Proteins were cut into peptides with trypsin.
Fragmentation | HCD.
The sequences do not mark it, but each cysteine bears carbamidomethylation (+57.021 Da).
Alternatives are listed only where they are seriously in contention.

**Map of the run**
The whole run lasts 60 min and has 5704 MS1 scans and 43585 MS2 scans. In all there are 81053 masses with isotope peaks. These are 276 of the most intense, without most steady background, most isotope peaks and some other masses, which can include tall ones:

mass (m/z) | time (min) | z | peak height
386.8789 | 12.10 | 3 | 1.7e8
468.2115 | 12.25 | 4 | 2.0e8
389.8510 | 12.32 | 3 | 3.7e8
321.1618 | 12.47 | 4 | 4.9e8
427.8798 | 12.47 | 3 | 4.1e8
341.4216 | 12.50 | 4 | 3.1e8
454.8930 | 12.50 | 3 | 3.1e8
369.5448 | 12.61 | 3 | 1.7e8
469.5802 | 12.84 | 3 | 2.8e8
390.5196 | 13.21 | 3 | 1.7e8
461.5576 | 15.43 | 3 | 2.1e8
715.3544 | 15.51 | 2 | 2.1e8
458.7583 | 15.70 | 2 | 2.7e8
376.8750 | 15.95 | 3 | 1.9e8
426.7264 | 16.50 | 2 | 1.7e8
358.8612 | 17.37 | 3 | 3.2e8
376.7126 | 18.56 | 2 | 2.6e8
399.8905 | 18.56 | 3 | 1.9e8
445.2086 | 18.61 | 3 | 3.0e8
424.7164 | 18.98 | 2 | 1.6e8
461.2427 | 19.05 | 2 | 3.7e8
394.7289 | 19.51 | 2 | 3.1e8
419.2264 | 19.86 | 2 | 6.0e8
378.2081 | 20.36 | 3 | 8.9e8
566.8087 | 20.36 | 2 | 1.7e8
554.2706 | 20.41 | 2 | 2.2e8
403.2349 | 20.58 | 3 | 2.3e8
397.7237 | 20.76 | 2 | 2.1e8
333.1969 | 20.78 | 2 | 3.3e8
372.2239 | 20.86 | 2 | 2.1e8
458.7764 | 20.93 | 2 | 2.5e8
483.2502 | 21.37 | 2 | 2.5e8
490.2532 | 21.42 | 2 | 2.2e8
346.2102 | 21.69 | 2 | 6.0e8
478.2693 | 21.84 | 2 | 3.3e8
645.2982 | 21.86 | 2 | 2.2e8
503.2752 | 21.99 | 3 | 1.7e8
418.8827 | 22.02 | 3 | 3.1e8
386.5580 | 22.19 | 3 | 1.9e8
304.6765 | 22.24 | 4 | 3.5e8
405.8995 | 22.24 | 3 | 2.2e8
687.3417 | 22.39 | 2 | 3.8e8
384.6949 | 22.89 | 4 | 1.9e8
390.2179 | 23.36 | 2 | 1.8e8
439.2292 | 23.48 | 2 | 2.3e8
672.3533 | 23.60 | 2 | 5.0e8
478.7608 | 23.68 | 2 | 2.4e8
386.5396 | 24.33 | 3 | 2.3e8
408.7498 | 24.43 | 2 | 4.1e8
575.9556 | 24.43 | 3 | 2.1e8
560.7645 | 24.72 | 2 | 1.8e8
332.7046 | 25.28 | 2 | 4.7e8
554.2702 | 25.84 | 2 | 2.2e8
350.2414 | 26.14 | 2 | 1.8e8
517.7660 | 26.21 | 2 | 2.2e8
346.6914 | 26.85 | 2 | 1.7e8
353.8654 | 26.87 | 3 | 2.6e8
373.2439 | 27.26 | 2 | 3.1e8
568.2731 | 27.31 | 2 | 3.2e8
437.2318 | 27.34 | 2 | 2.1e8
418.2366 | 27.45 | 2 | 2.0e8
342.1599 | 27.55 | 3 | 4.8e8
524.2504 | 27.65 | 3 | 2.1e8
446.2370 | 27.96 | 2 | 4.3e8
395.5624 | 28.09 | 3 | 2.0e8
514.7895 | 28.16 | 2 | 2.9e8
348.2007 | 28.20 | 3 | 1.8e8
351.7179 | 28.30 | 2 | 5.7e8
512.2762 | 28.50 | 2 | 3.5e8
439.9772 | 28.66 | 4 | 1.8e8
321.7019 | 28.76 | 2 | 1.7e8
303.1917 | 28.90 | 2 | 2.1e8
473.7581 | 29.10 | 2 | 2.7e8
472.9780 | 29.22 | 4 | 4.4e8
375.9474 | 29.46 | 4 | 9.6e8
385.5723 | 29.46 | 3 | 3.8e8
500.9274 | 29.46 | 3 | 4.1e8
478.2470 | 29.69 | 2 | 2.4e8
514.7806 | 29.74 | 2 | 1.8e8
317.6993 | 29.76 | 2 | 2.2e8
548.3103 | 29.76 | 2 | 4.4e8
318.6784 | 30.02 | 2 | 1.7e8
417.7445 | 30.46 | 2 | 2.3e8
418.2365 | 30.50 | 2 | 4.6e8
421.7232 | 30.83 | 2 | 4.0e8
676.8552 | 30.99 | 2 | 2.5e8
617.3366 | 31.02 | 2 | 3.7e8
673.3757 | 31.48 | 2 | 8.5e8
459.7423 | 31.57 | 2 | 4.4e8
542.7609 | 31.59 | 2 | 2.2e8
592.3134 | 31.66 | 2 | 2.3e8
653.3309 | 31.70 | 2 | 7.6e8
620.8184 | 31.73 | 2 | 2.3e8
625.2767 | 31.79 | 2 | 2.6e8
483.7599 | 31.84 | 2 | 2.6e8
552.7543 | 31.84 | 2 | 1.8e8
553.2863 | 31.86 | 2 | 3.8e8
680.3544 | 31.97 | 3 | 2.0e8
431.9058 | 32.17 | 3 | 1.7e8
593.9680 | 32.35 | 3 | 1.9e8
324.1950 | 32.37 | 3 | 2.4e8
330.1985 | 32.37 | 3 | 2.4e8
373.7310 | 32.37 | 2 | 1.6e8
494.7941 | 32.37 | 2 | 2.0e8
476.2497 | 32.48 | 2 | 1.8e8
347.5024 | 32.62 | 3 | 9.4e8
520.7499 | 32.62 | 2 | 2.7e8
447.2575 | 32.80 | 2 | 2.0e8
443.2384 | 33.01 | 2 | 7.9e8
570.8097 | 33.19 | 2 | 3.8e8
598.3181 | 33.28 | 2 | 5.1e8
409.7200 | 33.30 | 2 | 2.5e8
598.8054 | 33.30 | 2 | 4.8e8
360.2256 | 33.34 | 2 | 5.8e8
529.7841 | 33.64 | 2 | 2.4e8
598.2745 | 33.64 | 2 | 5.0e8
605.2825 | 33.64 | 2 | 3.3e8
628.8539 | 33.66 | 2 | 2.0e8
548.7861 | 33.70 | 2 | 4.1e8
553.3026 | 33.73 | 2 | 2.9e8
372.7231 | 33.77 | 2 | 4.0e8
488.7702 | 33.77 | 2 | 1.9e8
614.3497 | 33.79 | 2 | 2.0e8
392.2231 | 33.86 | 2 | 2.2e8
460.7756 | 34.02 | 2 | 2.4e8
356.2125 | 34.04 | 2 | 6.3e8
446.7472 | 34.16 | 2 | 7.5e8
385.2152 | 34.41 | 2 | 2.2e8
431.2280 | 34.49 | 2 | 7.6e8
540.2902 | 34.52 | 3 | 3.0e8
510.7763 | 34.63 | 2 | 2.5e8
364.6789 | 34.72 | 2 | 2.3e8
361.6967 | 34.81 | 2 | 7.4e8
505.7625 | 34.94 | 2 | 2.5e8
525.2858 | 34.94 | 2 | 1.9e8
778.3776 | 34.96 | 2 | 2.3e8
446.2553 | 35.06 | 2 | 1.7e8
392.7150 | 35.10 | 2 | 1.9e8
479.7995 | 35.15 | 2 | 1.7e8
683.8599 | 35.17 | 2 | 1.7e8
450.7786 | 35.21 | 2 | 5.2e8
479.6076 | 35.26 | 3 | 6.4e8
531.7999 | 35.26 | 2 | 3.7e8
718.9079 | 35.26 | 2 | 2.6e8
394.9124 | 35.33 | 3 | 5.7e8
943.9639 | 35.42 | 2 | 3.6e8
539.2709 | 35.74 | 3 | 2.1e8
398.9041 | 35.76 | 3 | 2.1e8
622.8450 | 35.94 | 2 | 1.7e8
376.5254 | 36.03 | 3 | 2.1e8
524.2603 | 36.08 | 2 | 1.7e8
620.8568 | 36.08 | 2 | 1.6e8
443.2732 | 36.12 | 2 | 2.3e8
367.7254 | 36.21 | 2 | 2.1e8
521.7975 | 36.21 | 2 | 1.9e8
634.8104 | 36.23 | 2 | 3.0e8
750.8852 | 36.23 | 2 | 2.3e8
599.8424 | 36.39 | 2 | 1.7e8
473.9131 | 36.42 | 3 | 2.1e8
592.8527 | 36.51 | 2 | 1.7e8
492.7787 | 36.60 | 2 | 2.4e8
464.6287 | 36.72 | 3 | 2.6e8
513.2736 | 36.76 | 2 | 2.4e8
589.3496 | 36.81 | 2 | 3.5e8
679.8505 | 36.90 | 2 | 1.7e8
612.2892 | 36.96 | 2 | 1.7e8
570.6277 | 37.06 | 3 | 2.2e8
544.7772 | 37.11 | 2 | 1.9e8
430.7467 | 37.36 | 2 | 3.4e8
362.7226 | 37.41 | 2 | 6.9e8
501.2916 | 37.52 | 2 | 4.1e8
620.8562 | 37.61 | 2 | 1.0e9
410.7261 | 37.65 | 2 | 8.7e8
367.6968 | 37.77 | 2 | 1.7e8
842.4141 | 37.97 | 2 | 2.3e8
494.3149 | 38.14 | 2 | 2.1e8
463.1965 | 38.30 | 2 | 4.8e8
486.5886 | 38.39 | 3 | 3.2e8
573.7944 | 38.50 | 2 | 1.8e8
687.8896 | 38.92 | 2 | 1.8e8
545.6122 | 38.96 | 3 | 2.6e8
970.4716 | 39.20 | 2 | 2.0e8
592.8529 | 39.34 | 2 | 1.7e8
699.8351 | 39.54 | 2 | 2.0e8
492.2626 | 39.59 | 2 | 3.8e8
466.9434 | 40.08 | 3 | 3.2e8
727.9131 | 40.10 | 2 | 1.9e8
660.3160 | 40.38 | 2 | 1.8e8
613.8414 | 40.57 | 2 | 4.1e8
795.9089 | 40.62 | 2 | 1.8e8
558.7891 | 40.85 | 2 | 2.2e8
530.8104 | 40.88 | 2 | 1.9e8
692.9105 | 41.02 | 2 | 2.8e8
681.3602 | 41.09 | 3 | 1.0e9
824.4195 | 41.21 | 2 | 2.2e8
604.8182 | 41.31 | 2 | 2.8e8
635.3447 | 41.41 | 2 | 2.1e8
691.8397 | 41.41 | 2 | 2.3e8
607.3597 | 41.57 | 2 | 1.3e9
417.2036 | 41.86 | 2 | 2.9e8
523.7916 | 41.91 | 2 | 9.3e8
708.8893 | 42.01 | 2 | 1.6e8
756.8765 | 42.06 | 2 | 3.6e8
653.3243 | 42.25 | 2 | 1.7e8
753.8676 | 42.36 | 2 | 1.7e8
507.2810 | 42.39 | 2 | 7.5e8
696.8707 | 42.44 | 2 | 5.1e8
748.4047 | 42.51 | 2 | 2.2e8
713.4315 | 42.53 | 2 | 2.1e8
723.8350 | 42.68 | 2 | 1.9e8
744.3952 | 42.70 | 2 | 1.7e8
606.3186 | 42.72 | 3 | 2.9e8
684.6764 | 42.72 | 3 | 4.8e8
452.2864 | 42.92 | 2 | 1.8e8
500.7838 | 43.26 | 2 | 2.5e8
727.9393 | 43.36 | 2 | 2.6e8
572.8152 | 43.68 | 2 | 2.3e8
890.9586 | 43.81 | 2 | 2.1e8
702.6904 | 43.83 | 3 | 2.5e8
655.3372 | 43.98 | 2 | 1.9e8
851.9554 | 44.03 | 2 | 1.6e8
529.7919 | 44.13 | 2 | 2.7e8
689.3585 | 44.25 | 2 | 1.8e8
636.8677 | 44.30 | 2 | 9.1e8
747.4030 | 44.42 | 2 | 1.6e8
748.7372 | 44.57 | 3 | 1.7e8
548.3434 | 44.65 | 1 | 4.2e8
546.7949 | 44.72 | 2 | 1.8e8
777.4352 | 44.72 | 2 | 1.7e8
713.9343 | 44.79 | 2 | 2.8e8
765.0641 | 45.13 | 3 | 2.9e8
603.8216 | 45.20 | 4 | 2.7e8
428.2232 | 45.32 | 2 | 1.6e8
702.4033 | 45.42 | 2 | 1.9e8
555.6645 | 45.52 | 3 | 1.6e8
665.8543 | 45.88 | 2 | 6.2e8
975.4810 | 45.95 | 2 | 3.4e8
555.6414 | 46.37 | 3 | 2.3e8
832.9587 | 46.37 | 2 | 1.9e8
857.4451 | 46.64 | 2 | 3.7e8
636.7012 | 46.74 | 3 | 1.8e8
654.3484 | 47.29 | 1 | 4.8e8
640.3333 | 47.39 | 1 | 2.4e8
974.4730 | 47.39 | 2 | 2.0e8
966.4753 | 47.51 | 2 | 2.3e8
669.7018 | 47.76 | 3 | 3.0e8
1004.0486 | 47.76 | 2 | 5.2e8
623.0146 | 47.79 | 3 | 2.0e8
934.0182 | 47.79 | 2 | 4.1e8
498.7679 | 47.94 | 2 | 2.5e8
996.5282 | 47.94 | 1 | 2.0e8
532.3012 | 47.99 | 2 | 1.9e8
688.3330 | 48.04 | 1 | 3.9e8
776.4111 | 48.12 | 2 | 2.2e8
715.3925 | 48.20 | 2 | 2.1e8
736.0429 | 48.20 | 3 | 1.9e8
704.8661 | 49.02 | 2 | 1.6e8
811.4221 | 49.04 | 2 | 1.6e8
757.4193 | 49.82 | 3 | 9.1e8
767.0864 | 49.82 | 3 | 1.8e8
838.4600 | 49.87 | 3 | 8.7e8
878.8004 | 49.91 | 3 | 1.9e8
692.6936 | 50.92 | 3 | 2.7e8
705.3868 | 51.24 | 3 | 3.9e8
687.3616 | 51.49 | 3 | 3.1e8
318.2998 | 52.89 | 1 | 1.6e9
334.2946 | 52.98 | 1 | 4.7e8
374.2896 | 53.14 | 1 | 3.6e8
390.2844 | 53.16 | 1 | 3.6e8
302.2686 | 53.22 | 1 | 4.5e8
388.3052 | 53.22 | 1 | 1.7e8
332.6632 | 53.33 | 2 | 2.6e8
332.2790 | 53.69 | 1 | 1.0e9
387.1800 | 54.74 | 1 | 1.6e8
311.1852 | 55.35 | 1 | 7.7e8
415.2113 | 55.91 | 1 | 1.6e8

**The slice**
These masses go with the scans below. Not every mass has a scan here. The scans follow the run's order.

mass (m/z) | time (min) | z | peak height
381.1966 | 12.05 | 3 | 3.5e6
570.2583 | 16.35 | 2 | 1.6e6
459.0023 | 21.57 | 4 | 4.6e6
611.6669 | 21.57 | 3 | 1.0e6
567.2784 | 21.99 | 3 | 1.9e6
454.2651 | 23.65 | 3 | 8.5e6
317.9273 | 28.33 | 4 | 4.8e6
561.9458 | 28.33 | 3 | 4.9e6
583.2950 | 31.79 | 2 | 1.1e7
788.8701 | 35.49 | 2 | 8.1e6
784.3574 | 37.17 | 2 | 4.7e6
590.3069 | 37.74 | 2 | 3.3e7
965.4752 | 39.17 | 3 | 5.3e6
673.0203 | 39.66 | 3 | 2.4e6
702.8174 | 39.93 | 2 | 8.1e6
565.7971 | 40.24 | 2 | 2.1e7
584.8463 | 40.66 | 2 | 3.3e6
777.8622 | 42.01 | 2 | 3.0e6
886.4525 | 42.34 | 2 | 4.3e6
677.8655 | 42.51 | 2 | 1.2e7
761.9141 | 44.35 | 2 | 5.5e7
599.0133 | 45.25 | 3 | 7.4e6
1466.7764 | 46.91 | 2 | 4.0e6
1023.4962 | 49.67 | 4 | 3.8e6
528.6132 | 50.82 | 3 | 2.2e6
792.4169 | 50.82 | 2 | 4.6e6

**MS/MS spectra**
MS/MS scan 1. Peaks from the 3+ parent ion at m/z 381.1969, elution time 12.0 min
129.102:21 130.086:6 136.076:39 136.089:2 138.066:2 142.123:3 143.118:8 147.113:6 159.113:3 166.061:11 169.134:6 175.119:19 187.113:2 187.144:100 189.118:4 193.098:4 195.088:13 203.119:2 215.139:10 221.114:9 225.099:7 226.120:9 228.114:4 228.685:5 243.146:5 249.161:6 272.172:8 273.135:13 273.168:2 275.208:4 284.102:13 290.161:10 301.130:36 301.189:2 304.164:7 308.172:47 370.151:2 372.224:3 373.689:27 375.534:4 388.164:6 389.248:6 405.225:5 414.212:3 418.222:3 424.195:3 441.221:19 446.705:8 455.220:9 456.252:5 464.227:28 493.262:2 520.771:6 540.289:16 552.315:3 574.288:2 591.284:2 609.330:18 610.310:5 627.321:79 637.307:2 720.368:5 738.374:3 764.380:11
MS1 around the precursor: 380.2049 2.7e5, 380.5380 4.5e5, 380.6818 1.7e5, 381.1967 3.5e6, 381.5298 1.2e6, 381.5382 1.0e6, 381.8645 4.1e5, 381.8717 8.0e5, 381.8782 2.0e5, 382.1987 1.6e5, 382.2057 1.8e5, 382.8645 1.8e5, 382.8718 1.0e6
Ion assignments:
immonium Y 136.076
y1 175.119
a2 187.144
b2 215.139
y3 2+ 221.114
internal HS 225.099
internal YH-CO 273.135
internal YH 301.130
y2 304.164
internal YHS-H2O 370.151
y6-H2O 2+ 373.689
internal YHS 388.164
internal LYH 414.212
y3-NH3 424.195
y3 441.221
y7-H2O 2+ 455.220
y7 2+ 464.227
y8 2+ 520.771
y4 540.289
y5 627.321
y6 764.380
Match: TLYHSVHER
Est. probability: 0.99

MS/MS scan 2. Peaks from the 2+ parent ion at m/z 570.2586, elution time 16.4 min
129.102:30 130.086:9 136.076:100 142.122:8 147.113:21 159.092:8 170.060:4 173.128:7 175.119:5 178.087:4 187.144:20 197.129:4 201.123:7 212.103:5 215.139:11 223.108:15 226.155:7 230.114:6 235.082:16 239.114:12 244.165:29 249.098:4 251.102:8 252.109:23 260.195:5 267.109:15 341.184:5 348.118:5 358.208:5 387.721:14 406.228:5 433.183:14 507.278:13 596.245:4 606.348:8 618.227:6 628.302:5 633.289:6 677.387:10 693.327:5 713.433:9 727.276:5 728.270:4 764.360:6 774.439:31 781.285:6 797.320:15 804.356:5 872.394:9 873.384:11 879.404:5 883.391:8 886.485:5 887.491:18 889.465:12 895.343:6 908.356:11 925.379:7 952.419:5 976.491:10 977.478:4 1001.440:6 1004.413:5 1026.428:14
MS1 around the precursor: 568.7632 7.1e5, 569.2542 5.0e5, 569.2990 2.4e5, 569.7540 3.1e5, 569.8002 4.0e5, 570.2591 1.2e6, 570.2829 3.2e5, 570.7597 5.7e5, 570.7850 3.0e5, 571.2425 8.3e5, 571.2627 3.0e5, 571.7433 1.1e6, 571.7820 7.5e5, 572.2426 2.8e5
Ion assignments:
y1-H2O 129.102
y1-NH3 130.086
immonium Y 136.076
y1 147.113
y2-H2O 226.155
a2 239.114
y2 244.165
b2-H2O 249.098
b2 267.109
y3-NH3 341.184
y3 358.208
b5 618.227
b6 781.285
y7 872.394
b7 895.343
y8 1001.440
Match: HEGMYYNPK with an M+1 precursor
Est. probability: 0.80
Other candidates: HEGM[Oxidation]YFNPK with an M+1 precursor, probability 0.10
More than one peptide fits the precursor and some of the fragments.

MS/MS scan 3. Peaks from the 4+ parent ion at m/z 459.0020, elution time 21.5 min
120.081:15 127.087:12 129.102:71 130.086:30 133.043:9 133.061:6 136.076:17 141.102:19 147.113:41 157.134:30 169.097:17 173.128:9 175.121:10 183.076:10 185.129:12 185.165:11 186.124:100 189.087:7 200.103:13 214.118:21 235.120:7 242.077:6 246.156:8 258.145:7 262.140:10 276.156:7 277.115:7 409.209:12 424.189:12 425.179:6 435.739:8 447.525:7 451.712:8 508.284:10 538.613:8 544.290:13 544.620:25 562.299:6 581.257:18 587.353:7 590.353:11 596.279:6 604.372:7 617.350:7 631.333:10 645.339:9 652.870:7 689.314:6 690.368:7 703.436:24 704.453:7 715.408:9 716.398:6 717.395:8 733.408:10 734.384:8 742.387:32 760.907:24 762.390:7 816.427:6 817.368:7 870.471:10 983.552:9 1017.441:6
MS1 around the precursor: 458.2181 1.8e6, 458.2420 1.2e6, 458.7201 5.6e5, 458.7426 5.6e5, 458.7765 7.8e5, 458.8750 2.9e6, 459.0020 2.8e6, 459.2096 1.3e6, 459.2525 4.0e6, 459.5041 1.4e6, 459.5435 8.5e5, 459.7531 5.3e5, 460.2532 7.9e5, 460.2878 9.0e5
Ion assignments:
y1-H2O 129.102
y1-NH3 130.086
y1 147.113
a2 157.134
b2 185.129
y2-H2O 258.145
y2 276.156
internal SEAH 425.179
y7 2+ 435.739
y5 604.372
y10 2+ 617.350
y11 2+ 652.870
y12 2+ 717.395
y6 733.408
y13 2+ 760.907
y14-NH3 2+ 816.427
y7 870.471
y8 983.552
Match: LAQSEAHIIHESLKEK
Est. probability: 0.99

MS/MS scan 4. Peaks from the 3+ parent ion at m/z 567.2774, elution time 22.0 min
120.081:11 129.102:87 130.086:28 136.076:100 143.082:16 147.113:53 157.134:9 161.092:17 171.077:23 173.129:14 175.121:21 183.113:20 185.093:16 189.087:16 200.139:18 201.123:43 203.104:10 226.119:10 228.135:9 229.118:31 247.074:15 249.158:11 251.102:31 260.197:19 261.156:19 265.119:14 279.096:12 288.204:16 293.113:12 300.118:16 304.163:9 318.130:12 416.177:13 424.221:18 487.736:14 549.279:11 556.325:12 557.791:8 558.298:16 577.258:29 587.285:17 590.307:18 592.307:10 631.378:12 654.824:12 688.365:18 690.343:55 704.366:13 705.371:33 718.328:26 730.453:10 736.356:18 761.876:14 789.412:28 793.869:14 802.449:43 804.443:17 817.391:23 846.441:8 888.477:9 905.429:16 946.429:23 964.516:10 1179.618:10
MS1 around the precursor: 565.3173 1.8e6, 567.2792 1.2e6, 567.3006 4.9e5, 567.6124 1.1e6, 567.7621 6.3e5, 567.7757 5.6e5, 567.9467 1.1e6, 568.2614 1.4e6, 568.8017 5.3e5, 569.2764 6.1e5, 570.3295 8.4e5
Ion assignments:
y1-H2O 129.102
y1-NH3 130.086
immonium Y 136.076
y1 147.113
a2 201.123
b2 229.118
y2 260.197
y10 2+ 590.307
y5 631.378
y11 2+ 654.824
y6 730.453
y12 2+ 736.356
y13-CH4SO 2+ 761.876
y13 2+ 793.869
y8 964.516
y10 1179.618
Match: IDYETNSM[Oxidation]VNKEIK
Est. probability: 0.99

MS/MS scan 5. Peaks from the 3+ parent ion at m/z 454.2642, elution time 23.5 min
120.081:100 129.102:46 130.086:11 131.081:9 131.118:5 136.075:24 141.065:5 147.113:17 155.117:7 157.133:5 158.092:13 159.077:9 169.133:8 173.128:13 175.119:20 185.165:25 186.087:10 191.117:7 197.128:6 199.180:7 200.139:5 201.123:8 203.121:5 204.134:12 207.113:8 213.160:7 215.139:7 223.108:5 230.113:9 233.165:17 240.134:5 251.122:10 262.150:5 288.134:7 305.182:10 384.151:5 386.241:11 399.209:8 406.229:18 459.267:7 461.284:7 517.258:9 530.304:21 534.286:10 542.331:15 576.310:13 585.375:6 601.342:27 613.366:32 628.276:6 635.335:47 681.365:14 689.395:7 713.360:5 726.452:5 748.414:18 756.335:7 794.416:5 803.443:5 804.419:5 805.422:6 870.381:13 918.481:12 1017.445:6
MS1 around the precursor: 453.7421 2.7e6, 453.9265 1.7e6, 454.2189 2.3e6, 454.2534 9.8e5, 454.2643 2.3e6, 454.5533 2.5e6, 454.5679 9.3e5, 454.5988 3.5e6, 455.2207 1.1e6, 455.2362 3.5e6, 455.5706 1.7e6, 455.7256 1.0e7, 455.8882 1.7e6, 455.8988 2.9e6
Ion assignments:
y1-H2O 129.102
y1-NH3 130.086
y1 147.113
b2 200.139
y2 204.134
y3 305.182
b4 386.241
y4 406.229
y5-NH3 517.258
y5 534.286
b6 542.331
a7 585.375
b7 613.366
y6 635.335
b8 726.452
y7 748.414
Match: KASVVGAITQTTGK
Est. probability: 0.99

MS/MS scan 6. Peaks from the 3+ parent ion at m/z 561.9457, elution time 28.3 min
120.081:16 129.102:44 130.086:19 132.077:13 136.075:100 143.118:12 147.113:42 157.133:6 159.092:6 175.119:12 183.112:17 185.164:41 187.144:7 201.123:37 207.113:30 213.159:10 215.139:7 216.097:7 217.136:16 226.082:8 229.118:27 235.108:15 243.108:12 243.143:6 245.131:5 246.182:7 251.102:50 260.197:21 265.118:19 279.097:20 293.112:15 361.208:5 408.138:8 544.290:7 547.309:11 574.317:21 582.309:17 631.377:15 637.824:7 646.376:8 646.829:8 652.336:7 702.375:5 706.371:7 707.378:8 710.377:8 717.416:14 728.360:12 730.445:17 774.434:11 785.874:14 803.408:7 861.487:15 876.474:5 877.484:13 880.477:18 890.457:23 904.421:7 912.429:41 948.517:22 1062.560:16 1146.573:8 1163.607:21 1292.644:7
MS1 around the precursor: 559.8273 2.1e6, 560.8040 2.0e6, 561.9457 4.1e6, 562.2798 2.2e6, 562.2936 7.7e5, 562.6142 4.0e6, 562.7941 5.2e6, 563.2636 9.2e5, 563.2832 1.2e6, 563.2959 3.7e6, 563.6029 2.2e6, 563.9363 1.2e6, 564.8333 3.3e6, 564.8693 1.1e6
Compared with scan 4, this peptide measures about 16.00 Da lighter. Shared peaks include that scan's b2, y1, y2, y5 and y6. Moved by the same mass, divided by the ion's charge: that scan's y8 to 948.517, y10 to 1163.607, y10 2+ to 582.309, y11 2+ to 646.829, y12 2+ to 728.360.
Ion assignments:
y1-H2O 129.102
y1-NH3 130.086
immonium Y 136.075
y1 147.113
a2 201.123
internal TN 216.097
b2 229.118
internal NK 243.143
internal DY-CO 251.102
y2 260.197
internal YE-CO 265.118
internal DY 279.097
internal YE 293.112
internal DYE 408.138
y10 2+ 582.309
y5 631.377
y11-H2O 2+ 637.824
y11 2+ 646.829
y12 2+ 728.360
y6 730.445
y13 2+ 785.874
y7 861.487
y8 948.517
y9 1062.560
y10-NH3 1146.573
y10 1163.607
y11 1292.644
Match: IDYETNSMVNKEIK
Est. probability: 0.99

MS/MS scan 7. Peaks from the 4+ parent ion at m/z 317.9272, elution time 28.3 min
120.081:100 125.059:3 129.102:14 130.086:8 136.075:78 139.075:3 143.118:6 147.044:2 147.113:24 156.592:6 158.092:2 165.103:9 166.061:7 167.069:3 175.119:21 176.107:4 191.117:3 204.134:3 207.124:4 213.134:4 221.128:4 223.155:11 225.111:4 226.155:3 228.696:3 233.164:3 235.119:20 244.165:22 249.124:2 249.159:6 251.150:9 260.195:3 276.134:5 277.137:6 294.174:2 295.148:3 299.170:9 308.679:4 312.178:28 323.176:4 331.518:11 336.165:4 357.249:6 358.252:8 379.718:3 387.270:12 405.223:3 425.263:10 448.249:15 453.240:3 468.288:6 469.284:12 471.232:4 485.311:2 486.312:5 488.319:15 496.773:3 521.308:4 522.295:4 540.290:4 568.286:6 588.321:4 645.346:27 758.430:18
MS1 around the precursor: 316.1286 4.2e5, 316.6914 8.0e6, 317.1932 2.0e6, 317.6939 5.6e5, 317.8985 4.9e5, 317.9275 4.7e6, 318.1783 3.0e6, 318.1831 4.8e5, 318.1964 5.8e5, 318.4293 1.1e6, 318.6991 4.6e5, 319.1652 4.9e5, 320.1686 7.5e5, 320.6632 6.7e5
Ion assignments:
immonium Y 136.075
y2 2+ 156.592
y1-NH3 158.092
y1 175.119
y3 2+ 213.134
a2 249.159
y2-NH3 295.148
y7 3+ 299.170
y2 312.178
y5 2+ 323.176
y8 3+ 331.518
y6 2+ 379.718
internal PHLG 405.223
y3 425.263
y7 2+ 448.249
internal HLGY 471.232
y8 2+ 496.773
internal PHLGY 568.286
y4 588.321
y5 645.346
y6 758.430
Match: IYPHLGYIHR
Est. probability: 0.99

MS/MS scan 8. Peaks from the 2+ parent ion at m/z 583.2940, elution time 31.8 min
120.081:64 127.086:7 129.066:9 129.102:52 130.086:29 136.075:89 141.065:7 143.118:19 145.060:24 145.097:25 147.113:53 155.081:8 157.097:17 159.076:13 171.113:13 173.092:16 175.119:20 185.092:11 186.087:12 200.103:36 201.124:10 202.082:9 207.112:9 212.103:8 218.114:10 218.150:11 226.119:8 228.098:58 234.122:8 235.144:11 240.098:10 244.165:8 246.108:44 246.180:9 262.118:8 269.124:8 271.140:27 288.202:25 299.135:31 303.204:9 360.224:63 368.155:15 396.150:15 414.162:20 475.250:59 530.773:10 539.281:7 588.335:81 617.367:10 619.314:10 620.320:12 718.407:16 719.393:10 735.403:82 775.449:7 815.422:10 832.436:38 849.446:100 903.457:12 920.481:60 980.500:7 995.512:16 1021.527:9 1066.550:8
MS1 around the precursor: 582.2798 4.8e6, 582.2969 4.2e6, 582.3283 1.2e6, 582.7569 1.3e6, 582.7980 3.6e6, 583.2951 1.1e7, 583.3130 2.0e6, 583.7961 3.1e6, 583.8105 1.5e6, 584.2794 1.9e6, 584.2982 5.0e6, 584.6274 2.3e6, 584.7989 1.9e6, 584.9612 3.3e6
Ion assignments:
immonium F 120.081
y1-H2O 129.102
y1-NH3 130.086
internal GT-H2O 141.065
b2 145.060
internal TA-CO 145.097
y1 147.113
internal TA-H2O 155.081
internal GV 157.097
internal GT 159.076
internal TA 173.092
internal AN 186.087
a3 218.114
b3-H2O 228.098
internal NF-CO 234.122
b3 246.108
y2 246.180
internal NF 262.118
b4-H2O 299.135
y3 303.204
y4 360.224
b5-NH3 414.162
y5 475.250
y11-H2O 2+ 530.773
y6 588.335
y7 735.403
y8 849.446
y9-NH3 903.457
y9 920.481
y10 1021.527
Match: SGTANFLDGGVK
Est. probability: 0.99

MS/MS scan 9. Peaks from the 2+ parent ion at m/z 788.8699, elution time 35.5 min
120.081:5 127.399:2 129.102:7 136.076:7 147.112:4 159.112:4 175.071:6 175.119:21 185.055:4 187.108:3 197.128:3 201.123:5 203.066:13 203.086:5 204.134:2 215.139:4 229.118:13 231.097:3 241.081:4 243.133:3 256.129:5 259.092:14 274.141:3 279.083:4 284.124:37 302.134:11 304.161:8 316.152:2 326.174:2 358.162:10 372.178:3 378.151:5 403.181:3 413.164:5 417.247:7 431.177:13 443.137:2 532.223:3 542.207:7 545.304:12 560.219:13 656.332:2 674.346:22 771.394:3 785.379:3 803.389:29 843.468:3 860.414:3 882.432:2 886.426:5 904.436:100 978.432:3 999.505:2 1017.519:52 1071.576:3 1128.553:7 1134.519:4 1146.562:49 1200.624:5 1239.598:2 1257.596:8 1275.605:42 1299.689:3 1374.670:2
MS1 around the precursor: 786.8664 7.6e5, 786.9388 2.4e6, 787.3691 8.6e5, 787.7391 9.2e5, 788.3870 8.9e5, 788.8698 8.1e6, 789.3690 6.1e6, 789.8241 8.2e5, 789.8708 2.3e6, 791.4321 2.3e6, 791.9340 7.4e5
Ion assignments:
internal SV-CO 159.112
a2 175.071
y1 175.119
b2-H2O 185.055
internal SV 187.108
internal IT-H2O 197.128
internal VE-CO 201.123
b2 203.066
internal IT 215.139
internal VE 229.118
internal TE 231.097
internal EE-H2O 241.081
internal EI 243.133
internal EE 259.092
a3 274.141
b3-H2O 284.124
b3 302.134
y2 304.161
internal SVE 316.152
internal VEE 358.162
internal EEI 372.178
a4 403.181
b4-H2O 413.164
y3 417.247
b4 431.177
a5 532.223
b5-H2O 542.207
y4 545.304
b5 560.219
y5-H2O 656.332
y5 674.346
y6-H2O 785.379
y6 803.389
y7-H2O 886.426
y7 904.436
y8-H2O 999.505
y8 1017.519
y9-H2O 1128.553
y9 1146.562
y10-H2O 1257.596
y10 1275.605
y11 1374.670
Match: DSVEEITEEQLER
Est. probability: 0.99

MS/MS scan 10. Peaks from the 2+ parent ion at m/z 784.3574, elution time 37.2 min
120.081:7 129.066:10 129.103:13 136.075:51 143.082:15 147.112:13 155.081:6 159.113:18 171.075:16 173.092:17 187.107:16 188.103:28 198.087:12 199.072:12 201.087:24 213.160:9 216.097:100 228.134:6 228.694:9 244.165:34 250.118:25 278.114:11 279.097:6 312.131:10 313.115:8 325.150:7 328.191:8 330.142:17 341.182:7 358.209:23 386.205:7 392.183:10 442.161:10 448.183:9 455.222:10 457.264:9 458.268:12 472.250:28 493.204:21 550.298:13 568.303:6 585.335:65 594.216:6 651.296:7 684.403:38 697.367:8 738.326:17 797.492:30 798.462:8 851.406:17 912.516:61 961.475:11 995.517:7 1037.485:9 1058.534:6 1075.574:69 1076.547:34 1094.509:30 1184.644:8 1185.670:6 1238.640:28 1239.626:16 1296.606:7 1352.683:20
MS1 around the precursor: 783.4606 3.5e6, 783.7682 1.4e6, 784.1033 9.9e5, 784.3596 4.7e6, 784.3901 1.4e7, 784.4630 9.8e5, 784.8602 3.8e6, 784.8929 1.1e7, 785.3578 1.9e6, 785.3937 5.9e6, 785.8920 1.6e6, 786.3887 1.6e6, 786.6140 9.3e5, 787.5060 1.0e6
Ion assignments:
immonium F 120.081
y1-H2O 129.103
immonium Y 136.075
y1 147.112
a2 173.092
b2 201.087
y3-NH3 386.205
y4 550.298
y5 697.367
y7 961.475
Match: AEAGYDYTFFQQK
Est. probability: 0.90

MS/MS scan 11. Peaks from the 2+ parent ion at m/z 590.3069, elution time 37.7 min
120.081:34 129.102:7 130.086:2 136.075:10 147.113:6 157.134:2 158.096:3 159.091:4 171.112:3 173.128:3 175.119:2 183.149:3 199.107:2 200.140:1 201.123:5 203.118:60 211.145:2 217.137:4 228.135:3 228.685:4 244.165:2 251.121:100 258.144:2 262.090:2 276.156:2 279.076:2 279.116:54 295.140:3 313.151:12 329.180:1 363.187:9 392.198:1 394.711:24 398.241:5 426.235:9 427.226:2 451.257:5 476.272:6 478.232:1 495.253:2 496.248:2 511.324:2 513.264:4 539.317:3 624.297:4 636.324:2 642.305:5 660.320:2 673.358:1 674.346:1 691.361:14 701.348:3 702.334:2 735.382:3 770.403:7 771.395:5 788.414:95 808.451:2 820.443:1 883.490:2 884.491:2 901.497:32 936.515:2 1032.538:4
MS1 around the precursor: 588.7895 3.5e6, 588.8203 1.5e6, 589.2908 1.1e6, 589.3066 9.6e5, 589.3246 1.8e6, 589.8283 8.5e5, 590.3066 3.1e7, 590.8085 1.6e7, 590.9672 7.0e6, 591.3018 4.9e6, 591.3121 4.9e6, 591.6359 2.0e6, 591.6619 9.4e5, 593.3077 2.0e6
Ion assignments:
immonium F 120.081
y1-H2O 129.102
y1-NH3 130.086
y1 147.113
internal PT-CO 171.112
internal LS-CO 173.128
internal LP-CO 183.149
internal PT 199.107
internal NL-CO 200.140
internal LS 201.123
internal LP 211.145
internal NL 228.135
a2 251.121
y2-H2O 258.144
y2 276.156
b2 279.116
internal PTN-H2O 295.140
internal PTN 313.151
internal TNL 329.180
y3 363.187
b3 392.198
y7 2+ 394.711
internal LPTN 426.235
y8 2+ 451.257
y4 476.272
internal PTNLS 513.264
internal PTNLSE 642.305
y6 691.361
y7-H2O 770.403
y7 788.414
y8-H2O 883.490
y8 901.497
y9 1032.538
Match: FMLPTNLSEK
Est. probability: 0.99

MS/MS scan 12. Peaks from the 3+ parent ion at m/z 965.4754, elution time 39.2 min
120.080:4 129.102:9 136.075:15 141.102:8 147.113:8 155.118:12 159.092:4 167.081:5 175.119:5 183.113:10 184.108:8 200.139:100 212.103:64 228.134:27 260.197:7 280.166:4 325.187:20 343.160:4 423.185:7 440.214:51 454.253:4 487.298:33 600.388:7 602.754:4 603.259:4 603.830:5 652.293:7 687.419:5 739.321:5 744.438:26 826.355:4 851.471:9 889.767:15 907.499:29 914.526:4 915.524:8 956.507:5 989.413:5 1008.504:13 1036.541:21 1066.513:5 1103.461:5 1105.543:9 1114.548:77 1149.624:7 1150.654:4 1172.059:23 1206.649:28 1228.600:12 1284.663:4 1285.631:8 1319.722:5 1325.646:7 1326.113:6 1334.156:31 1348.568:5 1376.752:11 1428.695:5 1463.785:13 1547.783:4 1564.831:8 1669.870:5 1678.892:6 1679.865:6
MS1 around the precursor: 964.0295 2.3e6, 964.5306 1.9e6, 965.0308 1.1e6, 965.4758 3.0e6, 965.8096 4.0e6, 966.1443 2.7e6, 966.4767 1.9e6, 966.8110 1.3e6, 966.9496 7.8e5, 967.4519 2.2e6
Ion assignments:
y1-H2O 129.102
immonium Y 136.075
y1 147.113
internal PN-CO 184.108
a2 200.139
internal PN 212.103
b2 228.134
b3 325.187
internal NID 343.160
internal PNID 440.214
y8 2+ 454.253
y4 487.298
y5 600.388
y11 2+ 603.830
internal PNIDPD 652.293
y6 687.419
y7 744.438
y25 3+ 889.767
y8 907.499
y19 2+ 1008.504
y9 1036.541
y21-H2O 2+ 1105.543
y21 2+ 1114.548
y10 1149.624
y22 2+ 1172.059
y11 1206.649
y23 2+ 1228.600
y24 2+ 1285.631
y12 1319.722
y25-NH3 2+ 1325.646
y25 2+ 1334.156
y13 1376.752
y14 1463.785
y15 1564.831
Match: NIPNIDPDSSYNTSGLGLEYGSLPSRK
Est. probability: 0.99

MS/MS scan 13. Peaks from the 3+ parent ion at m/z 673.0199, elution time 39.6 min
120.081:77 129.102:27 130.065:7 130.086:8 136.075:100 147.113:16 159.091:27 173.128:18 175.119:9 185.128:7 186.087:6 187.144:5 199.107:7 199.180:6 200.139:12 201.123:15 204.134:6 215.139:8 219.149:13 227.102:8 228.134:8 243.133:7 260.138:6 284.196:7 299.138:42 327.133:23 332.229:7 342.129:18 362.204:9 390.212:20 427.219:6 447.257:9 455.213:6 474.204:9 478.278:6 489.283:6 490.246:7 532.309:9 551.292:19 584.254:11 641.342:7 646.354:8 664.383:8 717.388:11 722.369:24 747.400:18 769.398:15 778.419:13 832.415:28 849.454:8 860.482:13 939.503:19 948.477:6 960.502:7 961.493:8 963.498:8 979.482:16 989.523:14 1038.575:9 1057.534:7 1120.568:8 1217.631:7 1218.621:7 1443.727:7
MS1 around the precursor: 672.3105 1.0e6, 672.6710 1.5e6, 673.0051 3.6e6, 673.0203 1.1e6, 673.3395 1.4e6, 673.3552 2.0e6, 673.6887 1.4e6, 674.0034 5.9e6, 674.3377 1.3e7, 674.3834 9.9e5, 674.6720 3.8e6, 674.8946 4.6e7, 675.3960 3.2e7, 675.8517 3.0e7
Ion assignments:
immonium F 120.081
y1-H2O 129.102
y1-NH3 130.086
immonium Y 136.075
y1 147.113
internal GQ 186.087
a2 200.139
b2 228.134
y3 362.204
b4 478.278
y9 2+ 490.246
y5 532.309
b5 641.342
y7 717.388
b6 769.398
y8 832.415
b8 939.503
y9 979.482
b9 1038.575
Match: NLLHYQIGVFN[Deamidated]GQGINTK
Est. probability: 0.99

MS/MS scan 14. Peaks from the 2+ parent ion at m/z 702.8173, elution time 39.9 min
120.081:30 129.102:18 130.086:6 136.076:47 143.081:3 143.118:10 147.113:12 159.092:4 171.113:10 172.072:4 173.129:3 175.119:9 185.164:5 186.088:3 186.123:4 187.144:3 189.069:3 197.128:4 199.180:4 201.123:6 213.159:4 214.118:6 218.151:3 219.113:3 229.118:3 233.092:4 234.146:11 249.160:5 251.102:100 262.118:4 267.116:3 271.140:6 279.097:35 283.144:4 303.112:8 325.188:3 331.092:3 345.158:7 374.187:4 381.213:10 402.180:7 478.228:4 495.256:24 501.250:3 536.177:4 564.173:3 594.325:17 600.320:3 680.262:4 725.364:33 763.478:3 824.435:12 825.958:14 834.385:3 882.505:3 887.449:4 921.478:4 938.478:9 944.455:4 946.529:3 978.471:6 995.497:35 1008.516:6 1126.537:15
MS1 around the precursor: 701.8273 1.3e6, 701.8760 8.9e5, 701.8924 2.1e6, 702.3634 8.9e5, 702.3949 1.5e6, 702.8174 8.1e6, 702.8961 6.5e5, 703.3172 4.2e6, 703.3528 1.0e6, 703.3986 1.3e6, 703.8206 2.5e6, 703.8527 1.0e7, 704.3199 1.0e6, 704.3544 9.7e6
Ion assignments:
immonium F 120.081
y1-H2O 129.102
y1-NH3 130.086
immonium Y 136.076
y1 147.113
internal GN 172.072
internal NV-CO 186.123
internal MG 189.069
internal NV 214.118
y2 234.146
a2 251.102
internal NF 262.118
internal GNV 271.140
b2 279.097
internal MGN 303.112
internal NVM 345.158
y3 381.213
internal MGNV 402.180
y4-NH3 478.228
y4 495.256
b5-NH3 564.173
y5 594.325
y6 725.364
y7 824.435
y8 938.478
y9-NH3 978.471
y9 995.497
y10 1126.537
Match: DYMGNVMVNFSK
Est. probability: 0.99

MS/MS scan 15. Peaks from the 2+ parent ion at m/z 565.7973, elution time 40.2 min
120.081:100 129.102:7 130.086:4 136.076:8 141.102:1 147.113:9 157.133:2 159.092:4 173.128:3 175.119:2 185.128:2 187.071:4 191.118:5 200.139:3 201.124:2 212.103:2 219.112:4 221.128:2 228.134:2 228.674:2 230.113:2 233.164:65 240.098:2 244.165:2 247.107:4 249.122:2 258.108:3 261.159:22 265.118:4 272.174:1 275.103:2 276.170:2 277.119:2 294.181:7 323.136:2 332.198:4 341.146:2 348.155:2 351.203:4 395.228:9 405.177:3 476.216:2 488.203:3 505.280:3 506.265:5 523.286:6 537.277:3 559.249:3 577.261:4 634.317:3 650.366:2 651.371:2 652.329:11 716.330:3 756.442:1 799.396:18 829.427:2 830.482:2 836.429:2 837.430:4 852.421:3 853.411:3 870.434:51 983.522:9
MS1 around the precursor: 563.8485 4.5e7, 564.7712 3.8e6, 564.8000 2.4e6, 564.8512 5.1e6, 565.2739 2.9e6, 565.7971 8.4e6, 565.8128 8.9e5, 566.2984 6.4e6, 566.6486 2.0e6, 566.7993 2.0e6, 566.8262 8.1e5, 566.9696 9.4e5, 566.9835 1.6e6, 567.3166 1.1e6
Ion assignments:
immonium F 120.081
y1-H2O 129.102
y1-NH3 130.086
y1 147.113
internal LA-CO 157.133
internal LA 185.128
internal AF-CO 191.118
internal QT-H2O 212.103
internal AF 219.112
internal TF-CO 221.128
internal QT 230.113
a2 233.164
internal EQ-H2O 240.098
internal TF 249.122
internal EQ 258.108
b2 261.159
y2-H2O 276.170
internal FE 277.119
y2 294.181
b3 332.198
internal AFE 348.155
y3 395.228
internal FEQ 405.177
internal AFEQ 476.216
y4-H2O 505.280
y4-NH3 506.265
y4 523.286
y5-H2O 634.317
y5 652.329
y6 799.396
y7-H2O 852.421
y7-NH3 853.411
y7 870.434
y8 983.522
Match: FLAFEQTFK
Est. probability: 0.99

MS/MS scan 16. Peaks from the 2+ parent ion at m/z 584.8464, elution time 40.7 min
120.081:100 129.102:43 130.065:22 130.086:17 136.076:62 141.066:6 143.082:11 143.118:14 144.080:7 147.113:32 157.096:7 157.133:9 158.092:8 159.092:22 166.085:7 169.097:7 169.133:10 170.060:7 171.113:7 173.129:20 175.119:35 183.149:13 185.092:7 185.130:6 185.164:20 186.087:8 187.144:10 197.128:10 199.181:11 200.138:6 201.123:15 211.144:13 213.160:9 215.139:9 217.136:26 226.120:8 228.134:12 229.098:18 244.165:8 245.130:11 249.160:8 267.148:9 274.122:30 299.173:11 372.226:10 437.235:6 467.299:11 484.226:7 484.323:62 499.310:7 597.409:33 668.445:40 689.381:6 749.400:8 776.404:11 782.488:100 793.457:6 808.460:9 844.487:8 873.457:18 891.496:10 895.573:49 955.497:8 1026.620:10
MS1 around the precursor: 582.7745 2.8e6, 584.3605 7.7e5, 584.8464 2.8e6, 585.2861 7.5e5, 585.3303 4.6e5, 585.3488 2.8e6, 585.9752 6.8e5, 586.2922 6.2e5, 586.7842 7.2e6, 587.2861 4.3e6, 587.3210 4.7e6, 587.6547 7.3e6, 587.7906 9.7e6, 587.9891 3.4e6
Ion assignments:
b2 143.082
y1-NH3 158.092
y1 175.119
b3 274.122
internal LNA 299.173
y4-NH3 467.299
b5-NH3 484.226
y4 484.323
y5 597.409
y6 668.445
y7 782.488
y8 895.573
y9 1026.620
Match: AAMLNALPIVR
Est. probability: 0.99

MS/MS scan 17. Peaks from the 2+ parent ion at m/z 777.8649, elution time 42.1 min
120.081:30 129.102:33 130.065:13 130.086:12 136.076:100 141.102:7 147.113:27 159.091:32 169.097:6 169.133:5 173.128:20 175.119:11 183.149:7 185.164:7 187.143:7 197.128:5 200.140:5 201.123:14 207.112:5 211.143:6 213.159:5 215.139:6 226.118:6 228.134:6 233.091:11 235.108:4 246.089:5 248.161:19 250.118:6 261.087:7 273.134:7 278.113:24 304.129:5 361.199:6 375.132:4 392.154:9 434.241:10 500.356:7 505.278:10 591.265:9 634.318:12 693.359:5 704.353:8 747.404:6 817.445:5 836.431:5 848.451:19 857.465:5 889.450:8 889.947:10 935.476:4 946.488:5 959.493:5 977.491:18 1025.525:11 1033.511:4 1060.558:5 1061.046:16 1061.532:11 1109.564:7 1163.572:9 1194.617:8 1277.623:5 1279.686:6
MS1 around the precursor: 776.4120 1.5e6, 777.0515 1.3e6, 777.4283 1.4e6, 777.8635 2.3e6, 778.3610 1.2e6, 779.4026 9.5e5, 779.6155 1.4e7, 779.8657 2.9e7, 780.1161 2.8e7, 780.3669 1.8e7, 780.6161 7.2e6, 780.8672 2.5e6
Ion assignments:
y1-H2O 129.102
y1-NH3 130.086
immonium Y 136.076
y1 147.113
immonium W 159.091
internal TI-CO 187.143
internal TI-H2O 197.128
internal TI 215.139
y2 248.161
a2 250.118
b2-NH3 261.087
b2 278.113
b3-NH3 375.132
b3 392.154
y3 434.241
y4 505.278
y5 634.318
y6 747.404
y7 848.451
y8 977.491
y9 1163.572
y10 1277.623
Match: YNNWETIEAWTK
Est. probability: 0.99

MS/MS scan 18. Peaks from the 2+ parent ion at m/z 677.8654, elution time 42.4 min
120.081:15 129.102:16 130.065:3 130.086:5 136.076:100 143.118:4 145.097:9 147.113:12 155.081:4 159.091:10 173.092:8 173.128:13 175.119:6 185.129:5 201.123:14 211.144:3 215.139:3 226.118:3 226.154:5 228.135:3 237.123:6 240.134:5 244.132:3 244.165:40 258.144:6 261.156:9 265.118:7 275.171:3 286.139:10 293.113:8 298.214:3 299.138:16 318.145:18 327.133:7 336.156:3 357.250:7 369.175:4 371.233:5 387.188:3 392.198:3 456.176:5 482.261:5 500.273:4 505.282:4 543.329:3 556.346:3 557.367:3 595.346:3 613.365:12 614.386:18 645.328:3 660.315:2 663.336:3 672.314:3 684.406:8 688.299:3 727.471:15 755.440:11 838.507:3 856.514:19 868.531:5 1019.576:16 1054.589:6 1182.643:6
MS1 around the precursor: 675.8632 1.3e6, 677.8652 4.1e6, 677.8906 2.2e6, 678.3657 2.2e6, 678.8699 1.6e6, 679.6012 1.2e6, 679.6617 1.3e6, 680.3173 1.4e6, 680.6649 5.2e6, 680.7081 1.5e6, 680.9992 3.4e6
Ion assignments:
y1-H2O 129.102
y1-NH3 130.086
immonium Y 136.076
a2 145.097
y1 147.113
b2-H2O 155.081
b2 173.092
internal SL-CO 173.128
internal SL 201.123
internal LP 211.144
y2-H2O 226.154
internal TY-CO 237.123
internal IGS-H2O 240.134
y2 244.165
internal IGS 258.144
internal TY 265.118
internal YE 293.113
internal YY-CO 299.138
b3-H2O 318.145
internal YY 327.133
b3 336.156
y3 357.250
internal EIGS 387.188
internal YYE 456.176
y5 557.367
y6 614.386
y7 727.471
y8-H2O 838.507
y8 856.514
y9 1019.576
y10 1182.643
Match: ATYYEIGSLLPK
Est. probability: 0.99

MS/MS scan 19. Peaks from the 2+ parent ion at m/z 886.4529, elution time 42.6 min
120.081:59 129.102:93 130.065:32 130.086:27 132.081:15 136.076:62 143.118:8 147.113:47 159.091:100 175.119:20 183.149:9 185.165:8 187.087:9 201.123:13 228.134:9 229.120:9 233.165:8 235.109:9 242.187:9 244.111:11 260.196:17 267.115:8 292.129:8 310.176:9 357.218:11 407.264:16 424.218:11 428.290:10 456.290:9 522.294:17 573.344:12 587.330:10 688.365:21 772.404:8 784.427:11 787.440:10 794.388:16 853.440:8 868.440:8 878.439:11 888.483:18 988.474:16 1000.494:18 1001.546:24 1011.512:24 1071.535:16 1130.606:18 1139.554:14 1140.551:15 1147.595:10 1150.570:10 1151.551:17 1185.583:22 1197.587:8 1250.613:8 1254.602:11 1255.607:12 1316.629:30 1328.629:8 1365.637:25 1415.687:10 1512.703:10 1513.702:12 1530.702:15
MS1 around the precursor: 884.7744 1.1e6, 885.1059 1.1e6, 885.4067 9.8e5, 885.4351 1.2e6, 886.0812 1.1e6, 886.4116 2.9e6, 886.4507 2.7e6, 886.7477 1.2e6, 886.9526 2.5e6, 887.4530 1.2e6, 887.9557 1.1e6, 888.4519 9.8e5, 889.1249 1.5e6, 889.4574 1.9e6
Ion assignments:
immonium F 120.081
y1-H2O 129.102
y1-NH3 130.086
immonium Y 136.076
y1 147.113
internal LD-CO 201.123
internal LD 229.120
b2 242.187
y2 260.196
b3 357.218
y3 407.264
a4 428.290
b4 456.290
y4 522.294
b5 587.330
b7 772.404
y6 784.427
b9 988.474
y8 1000.494
y9 1071.535
b10 1151.551
y10 1185.583
b11 1250.613
y11 1316.629
b12 1365.637
y12 1415.687
b13 1512.703
y13-NH3 1513.702
y13 1530.702
Match: KLDVMNASEYVDFIK
Est. probability: 0.99

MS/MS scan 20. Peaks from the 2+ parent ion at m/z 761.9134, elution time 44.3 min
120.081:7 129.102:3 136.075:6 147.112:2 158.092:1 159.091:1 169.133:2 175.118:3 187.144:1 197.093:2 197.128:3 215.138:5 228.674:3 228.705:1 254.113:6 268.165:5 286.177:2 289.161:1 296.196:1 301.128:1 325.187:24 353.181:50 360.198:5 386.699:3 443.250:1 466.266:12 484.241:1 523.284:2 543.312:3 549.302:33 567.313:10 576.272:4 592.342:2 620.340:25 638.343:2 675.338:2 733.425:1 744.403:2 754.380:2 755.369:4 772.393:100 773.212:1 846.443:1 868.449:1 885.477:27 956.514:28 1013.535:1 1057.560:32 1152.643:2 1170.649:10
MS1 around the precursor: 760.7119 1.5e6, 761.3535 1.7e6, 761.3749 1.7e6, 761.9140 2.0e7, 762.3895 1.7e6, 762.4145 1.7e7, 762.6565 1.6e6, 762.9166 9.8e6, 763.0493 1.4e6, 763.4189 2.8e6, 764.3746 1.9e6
Ion assignments:
y1-NH3 158.092
internal PV-CO 169.133
y1 175.118
internal LT-CO 187.144
b2 197.093
internal PV 197.128
internal LT 215.138
b3 254.113
internal LTA-H2O 268.165
internal LTA 286.177
y3 289.161
a4 325.187
b4 353.181
y4 360.198
y8 2+ 386.699
b5 466.266
internal PVSEA 484.241
b6-H2O 549.302
b6 567.313
y6 576.272
b7-H2O 620.340
b7 638.343
y7 675.338
b8-H2O 733.425
y8-H2O 754.380
y8-NH3 755.369
y8 772.393
y9-NH3 868.449
y9 885.477
y10 956.514
y11 1057.560
y12-H2O 1152.643
y12 1170.649
Match: VN[Ammonia-loss]GVLTALPVSEAGGR
Est. probability: 0.70

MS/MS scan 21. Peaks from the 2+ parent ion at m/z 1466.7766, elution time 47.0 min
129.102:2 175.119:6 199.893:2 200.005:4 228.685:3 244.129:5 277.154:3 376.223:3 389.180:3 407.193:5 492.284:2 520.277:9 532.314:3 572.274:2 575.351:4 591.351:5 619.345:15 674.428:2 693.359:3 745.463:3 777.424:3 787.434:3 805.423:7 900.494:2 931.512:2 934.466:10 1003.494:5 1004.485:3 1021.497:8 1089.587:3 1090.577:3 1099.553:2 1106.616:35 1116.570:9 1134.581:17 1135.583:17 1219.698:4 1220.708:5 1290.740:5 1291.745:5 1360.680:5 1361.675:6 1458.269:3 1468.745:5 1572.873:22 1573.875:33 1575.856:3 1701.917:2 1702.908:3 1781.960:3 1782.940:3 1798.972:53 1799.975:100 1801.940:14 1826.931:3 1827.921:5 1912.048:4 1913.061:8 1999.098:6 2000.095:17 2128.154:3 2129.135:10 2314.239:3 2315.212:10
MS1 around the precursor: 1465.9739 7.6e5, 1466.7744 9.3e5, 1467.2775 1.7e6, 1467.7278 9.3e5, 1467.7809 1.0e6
Ion assignments:
y1 175.119
b2 244.129
internal YL 277.154
internal YLV 376.223
b3-H2O 389.180
b3 407.193
a4 492.284
b4 520.277
y5 575.351
a5 591.351
b5 619.345
y7 745.463
a6 777.424
b6 805.423
b7 934.466
b8-H2O 1003.494
b8 1021.497
y10-NH3 1089.587
y10 1106.616
b9-H2O 1116.570
b9 1134.581
b9 isotope 1135.583
y11 1219.698
y11 isotope 1220.708
y12 1290.740
y12 isotope 1291.745
b11 1360.680
b11 isotope 1361.675
precursor-NH3 2+ 1458.269
y15 1572.873
y15 isotope 1573.875
y16 1701.917
y16 isotope 1702.908
y17 1798.972
y17 isotope 1799.975
b16 1826.931
b16 isotope 1827.921
y18 1912.048
y18 isotope 1913.061
y19 1999.098
Match: DKYLVWESLPEPGQAIPTYAVTSVLR
Est. probability: 0.99

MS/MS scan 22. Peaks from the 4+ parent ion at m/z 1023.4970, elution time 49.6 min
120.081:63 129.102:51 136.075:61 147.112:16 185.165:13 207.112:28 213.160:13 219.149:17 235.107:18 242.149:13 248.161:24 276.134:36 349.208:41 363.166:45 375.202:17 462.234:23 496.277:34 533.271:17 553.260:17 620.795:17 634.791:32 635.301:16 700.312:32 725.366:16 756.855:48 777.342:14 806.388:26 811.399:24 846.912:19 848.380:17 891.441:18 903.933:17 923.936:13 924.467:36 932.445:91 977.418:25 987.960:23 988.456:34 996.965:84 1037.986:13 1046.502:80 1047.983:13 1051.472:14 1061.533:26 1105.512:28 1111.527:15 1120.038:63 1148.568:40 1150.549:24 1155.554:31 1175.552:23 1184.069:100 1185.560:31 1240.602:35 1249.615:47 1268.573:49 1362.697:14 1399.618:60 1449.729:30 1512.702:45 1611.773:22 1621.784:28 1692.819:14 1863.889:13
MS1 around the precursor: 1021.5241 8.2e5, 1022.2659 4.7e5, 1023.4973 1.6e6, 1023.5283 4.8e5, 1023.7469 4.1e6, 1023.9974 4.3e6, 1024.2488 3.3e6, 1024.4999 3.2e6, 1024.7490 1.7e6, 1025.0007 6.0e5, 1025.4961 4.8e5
Ion assignments:
immonium F 120.081
y1-H2O 129.102
immonium Y 136.075
y1 147.112
internal LV-CO 185.165
a2 207.112
internal LV 213.160
b2 235.107
internal LGA 242.149
y2 248.161
internal FQ 276.134
y3 349.208
b3 363.166
internal FQV 375.202
b4 462.234
y4 496.277
b5 533.271
b10 2+ 553.260
b11 2+ 634.791
b12 2+ 700.312
y13 2+ 725.366
b13 2+ 756.855
b7 777.342
b14 2+ 806.388
y15 2+ 811.399
y16 2+ 846.912
b8 848.380
b16 2+ 891.441
y17 2+ 903.933
y18-NH3 2+ 923.936
y8 924.467
y18 2+ 932.445
b9 977.418
y19-H2O 2+ 987.960
y19-NH3 2+ 988.456
y19 2+ 996.965
y20-NH3 2+ 1037.986
y20 2+ 1046.502
y9 1061.533
b10 1105.512
y21-NH3 2+ 1111.527
y21 2+ 1120.038
y10 1148.568
y22 2+ 1155.554
y23-NH3 2+ 1175.552
y23 2+ 1184.069
y24 2+ 1240.602
y11 1249.615
b11 1268.573
y12 1362.697
b12 1399.618
y13 1449.729
b13 1512.702
b14 1611.773
y15 1621.784
y16 1692.819
y18 1863.889
Match: SFQVADEAEKYMLVLGAFVEGNAGDSLTSHNNSLFTTK
Est. probability: 0.99

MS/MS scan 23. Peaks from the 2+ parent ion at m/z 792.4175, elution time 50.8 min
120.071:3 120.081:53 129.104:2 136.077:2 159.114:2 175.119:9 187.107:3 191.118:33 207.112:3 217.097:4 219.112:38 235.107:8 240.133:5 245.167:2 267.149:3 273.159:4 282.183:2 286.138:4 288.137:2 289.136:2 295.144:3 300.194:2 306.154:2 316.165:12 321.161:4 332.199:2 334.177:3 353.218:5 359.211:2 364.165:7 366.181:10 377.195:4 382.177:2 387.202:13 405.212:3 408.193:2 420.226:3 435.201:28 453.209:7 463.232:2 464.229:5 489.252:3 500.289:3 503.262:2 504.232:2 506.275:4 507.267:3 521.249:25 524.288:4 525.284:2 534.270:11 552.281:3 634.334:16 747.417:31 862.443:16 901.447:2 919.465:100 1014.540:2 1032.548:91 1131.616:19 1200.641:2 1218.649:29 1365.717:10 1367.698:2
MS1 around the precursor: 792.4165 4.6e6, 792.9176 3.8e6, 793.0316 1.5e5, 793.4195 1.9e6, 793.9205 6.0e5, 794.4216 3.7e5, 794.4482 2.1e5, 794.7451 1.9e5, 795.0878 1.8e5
Ion assignments:
immonium F 120.081
internal SV-CO 159.114
y1 175.119
internal SV 187.107
a2 191.118
internal FS-CO 207.112
internal FS-H2O 217.097
b2 219.112
internal FS 235.107
internal FF-CO 267.149
internal SVL-H2O 282.183
internal LGD 286.138
internal FF 295.144
internal SVL 300.194
internal FSV-H2O 316.165
internal FSV 334.177
internal FFS-H2O 364.165
b3 366.181
y3 377.195
internal FFS 382.177
b4-H2O 435.201
b4 453.209
y4 464.229
y5 521.249
a5 524.288
b5-H2O 534.270
b5 552.281
y6 634.334
y7 747.417
y8 862.443
y9-H2O 901.447
y9 919.465
y10-H2O 1014.540
y10 1032.548
y11 1131.616
y12-H2O 1200.641
y12 1218.649
y13 1365.717
Match: AFFSVLGDLLGSAMR
Est. probability: 0.99

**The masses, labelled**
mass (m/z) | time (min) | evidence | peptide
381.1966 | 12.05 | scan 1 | TLYHSVHER
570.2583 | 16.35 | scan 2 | HEGMYYNPK with an M+1 precursor (uncertain)
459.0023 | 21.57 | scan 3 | LAQSEAHIIHESLKEK
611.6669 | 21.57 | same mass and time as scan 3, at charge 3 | LAQSEAHIIHESLKEK
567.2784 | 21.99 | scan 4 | IDYETNSM[Oxidation]VNKEIK
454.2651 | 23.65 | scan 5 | KASVVGAITQTTGK
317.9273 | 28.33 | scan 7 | IYPHLGYIHR
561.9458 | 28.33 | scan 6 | IDYETNSMVNKEIK
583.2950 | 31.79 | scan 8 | SGTANFLDGGVK
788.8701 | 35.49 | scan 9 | DSVEEITEEQLER
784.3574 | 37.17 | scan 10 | AEAGYDYTFFQQK
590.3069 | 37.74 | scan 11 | FMLPTNLSEK
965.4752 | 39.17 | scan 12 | NIPNIDPDSSYNTSGLGLEYGSLPSRK
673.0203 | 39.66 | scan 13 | NLLHYQIGVFN[Deamidated]GQGINTK
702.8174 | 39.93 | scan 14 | DYMGNVMVNFSK
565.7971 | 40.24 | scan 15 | FLAFEQTFK
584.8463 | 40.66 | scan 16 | AAMLNALPIVR
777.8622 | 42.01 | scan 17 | YNNWETIEAWTK
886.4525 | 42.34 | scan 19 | KLDVMNASEYVDFIK
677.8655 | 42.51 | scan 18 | ATYYEIGSLLPK
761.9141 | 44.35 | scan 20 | VN[Ammonia-loss]GVLTALPVSEAGGR (uncertain)
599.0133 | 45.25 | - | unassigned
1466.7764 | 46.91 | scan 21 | DKYLVWESLPEPGQAIPTYAVTSVLR
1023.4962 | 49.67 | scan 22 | SFQVADEAEKYMLVLGAFVEGNAGDSLTSHNNSLFTTK
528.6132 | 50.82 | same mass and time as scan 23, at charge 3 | AFFSVLGDLLGSAMR
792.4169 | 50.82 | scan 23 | AFFSVLGDLLGSAMR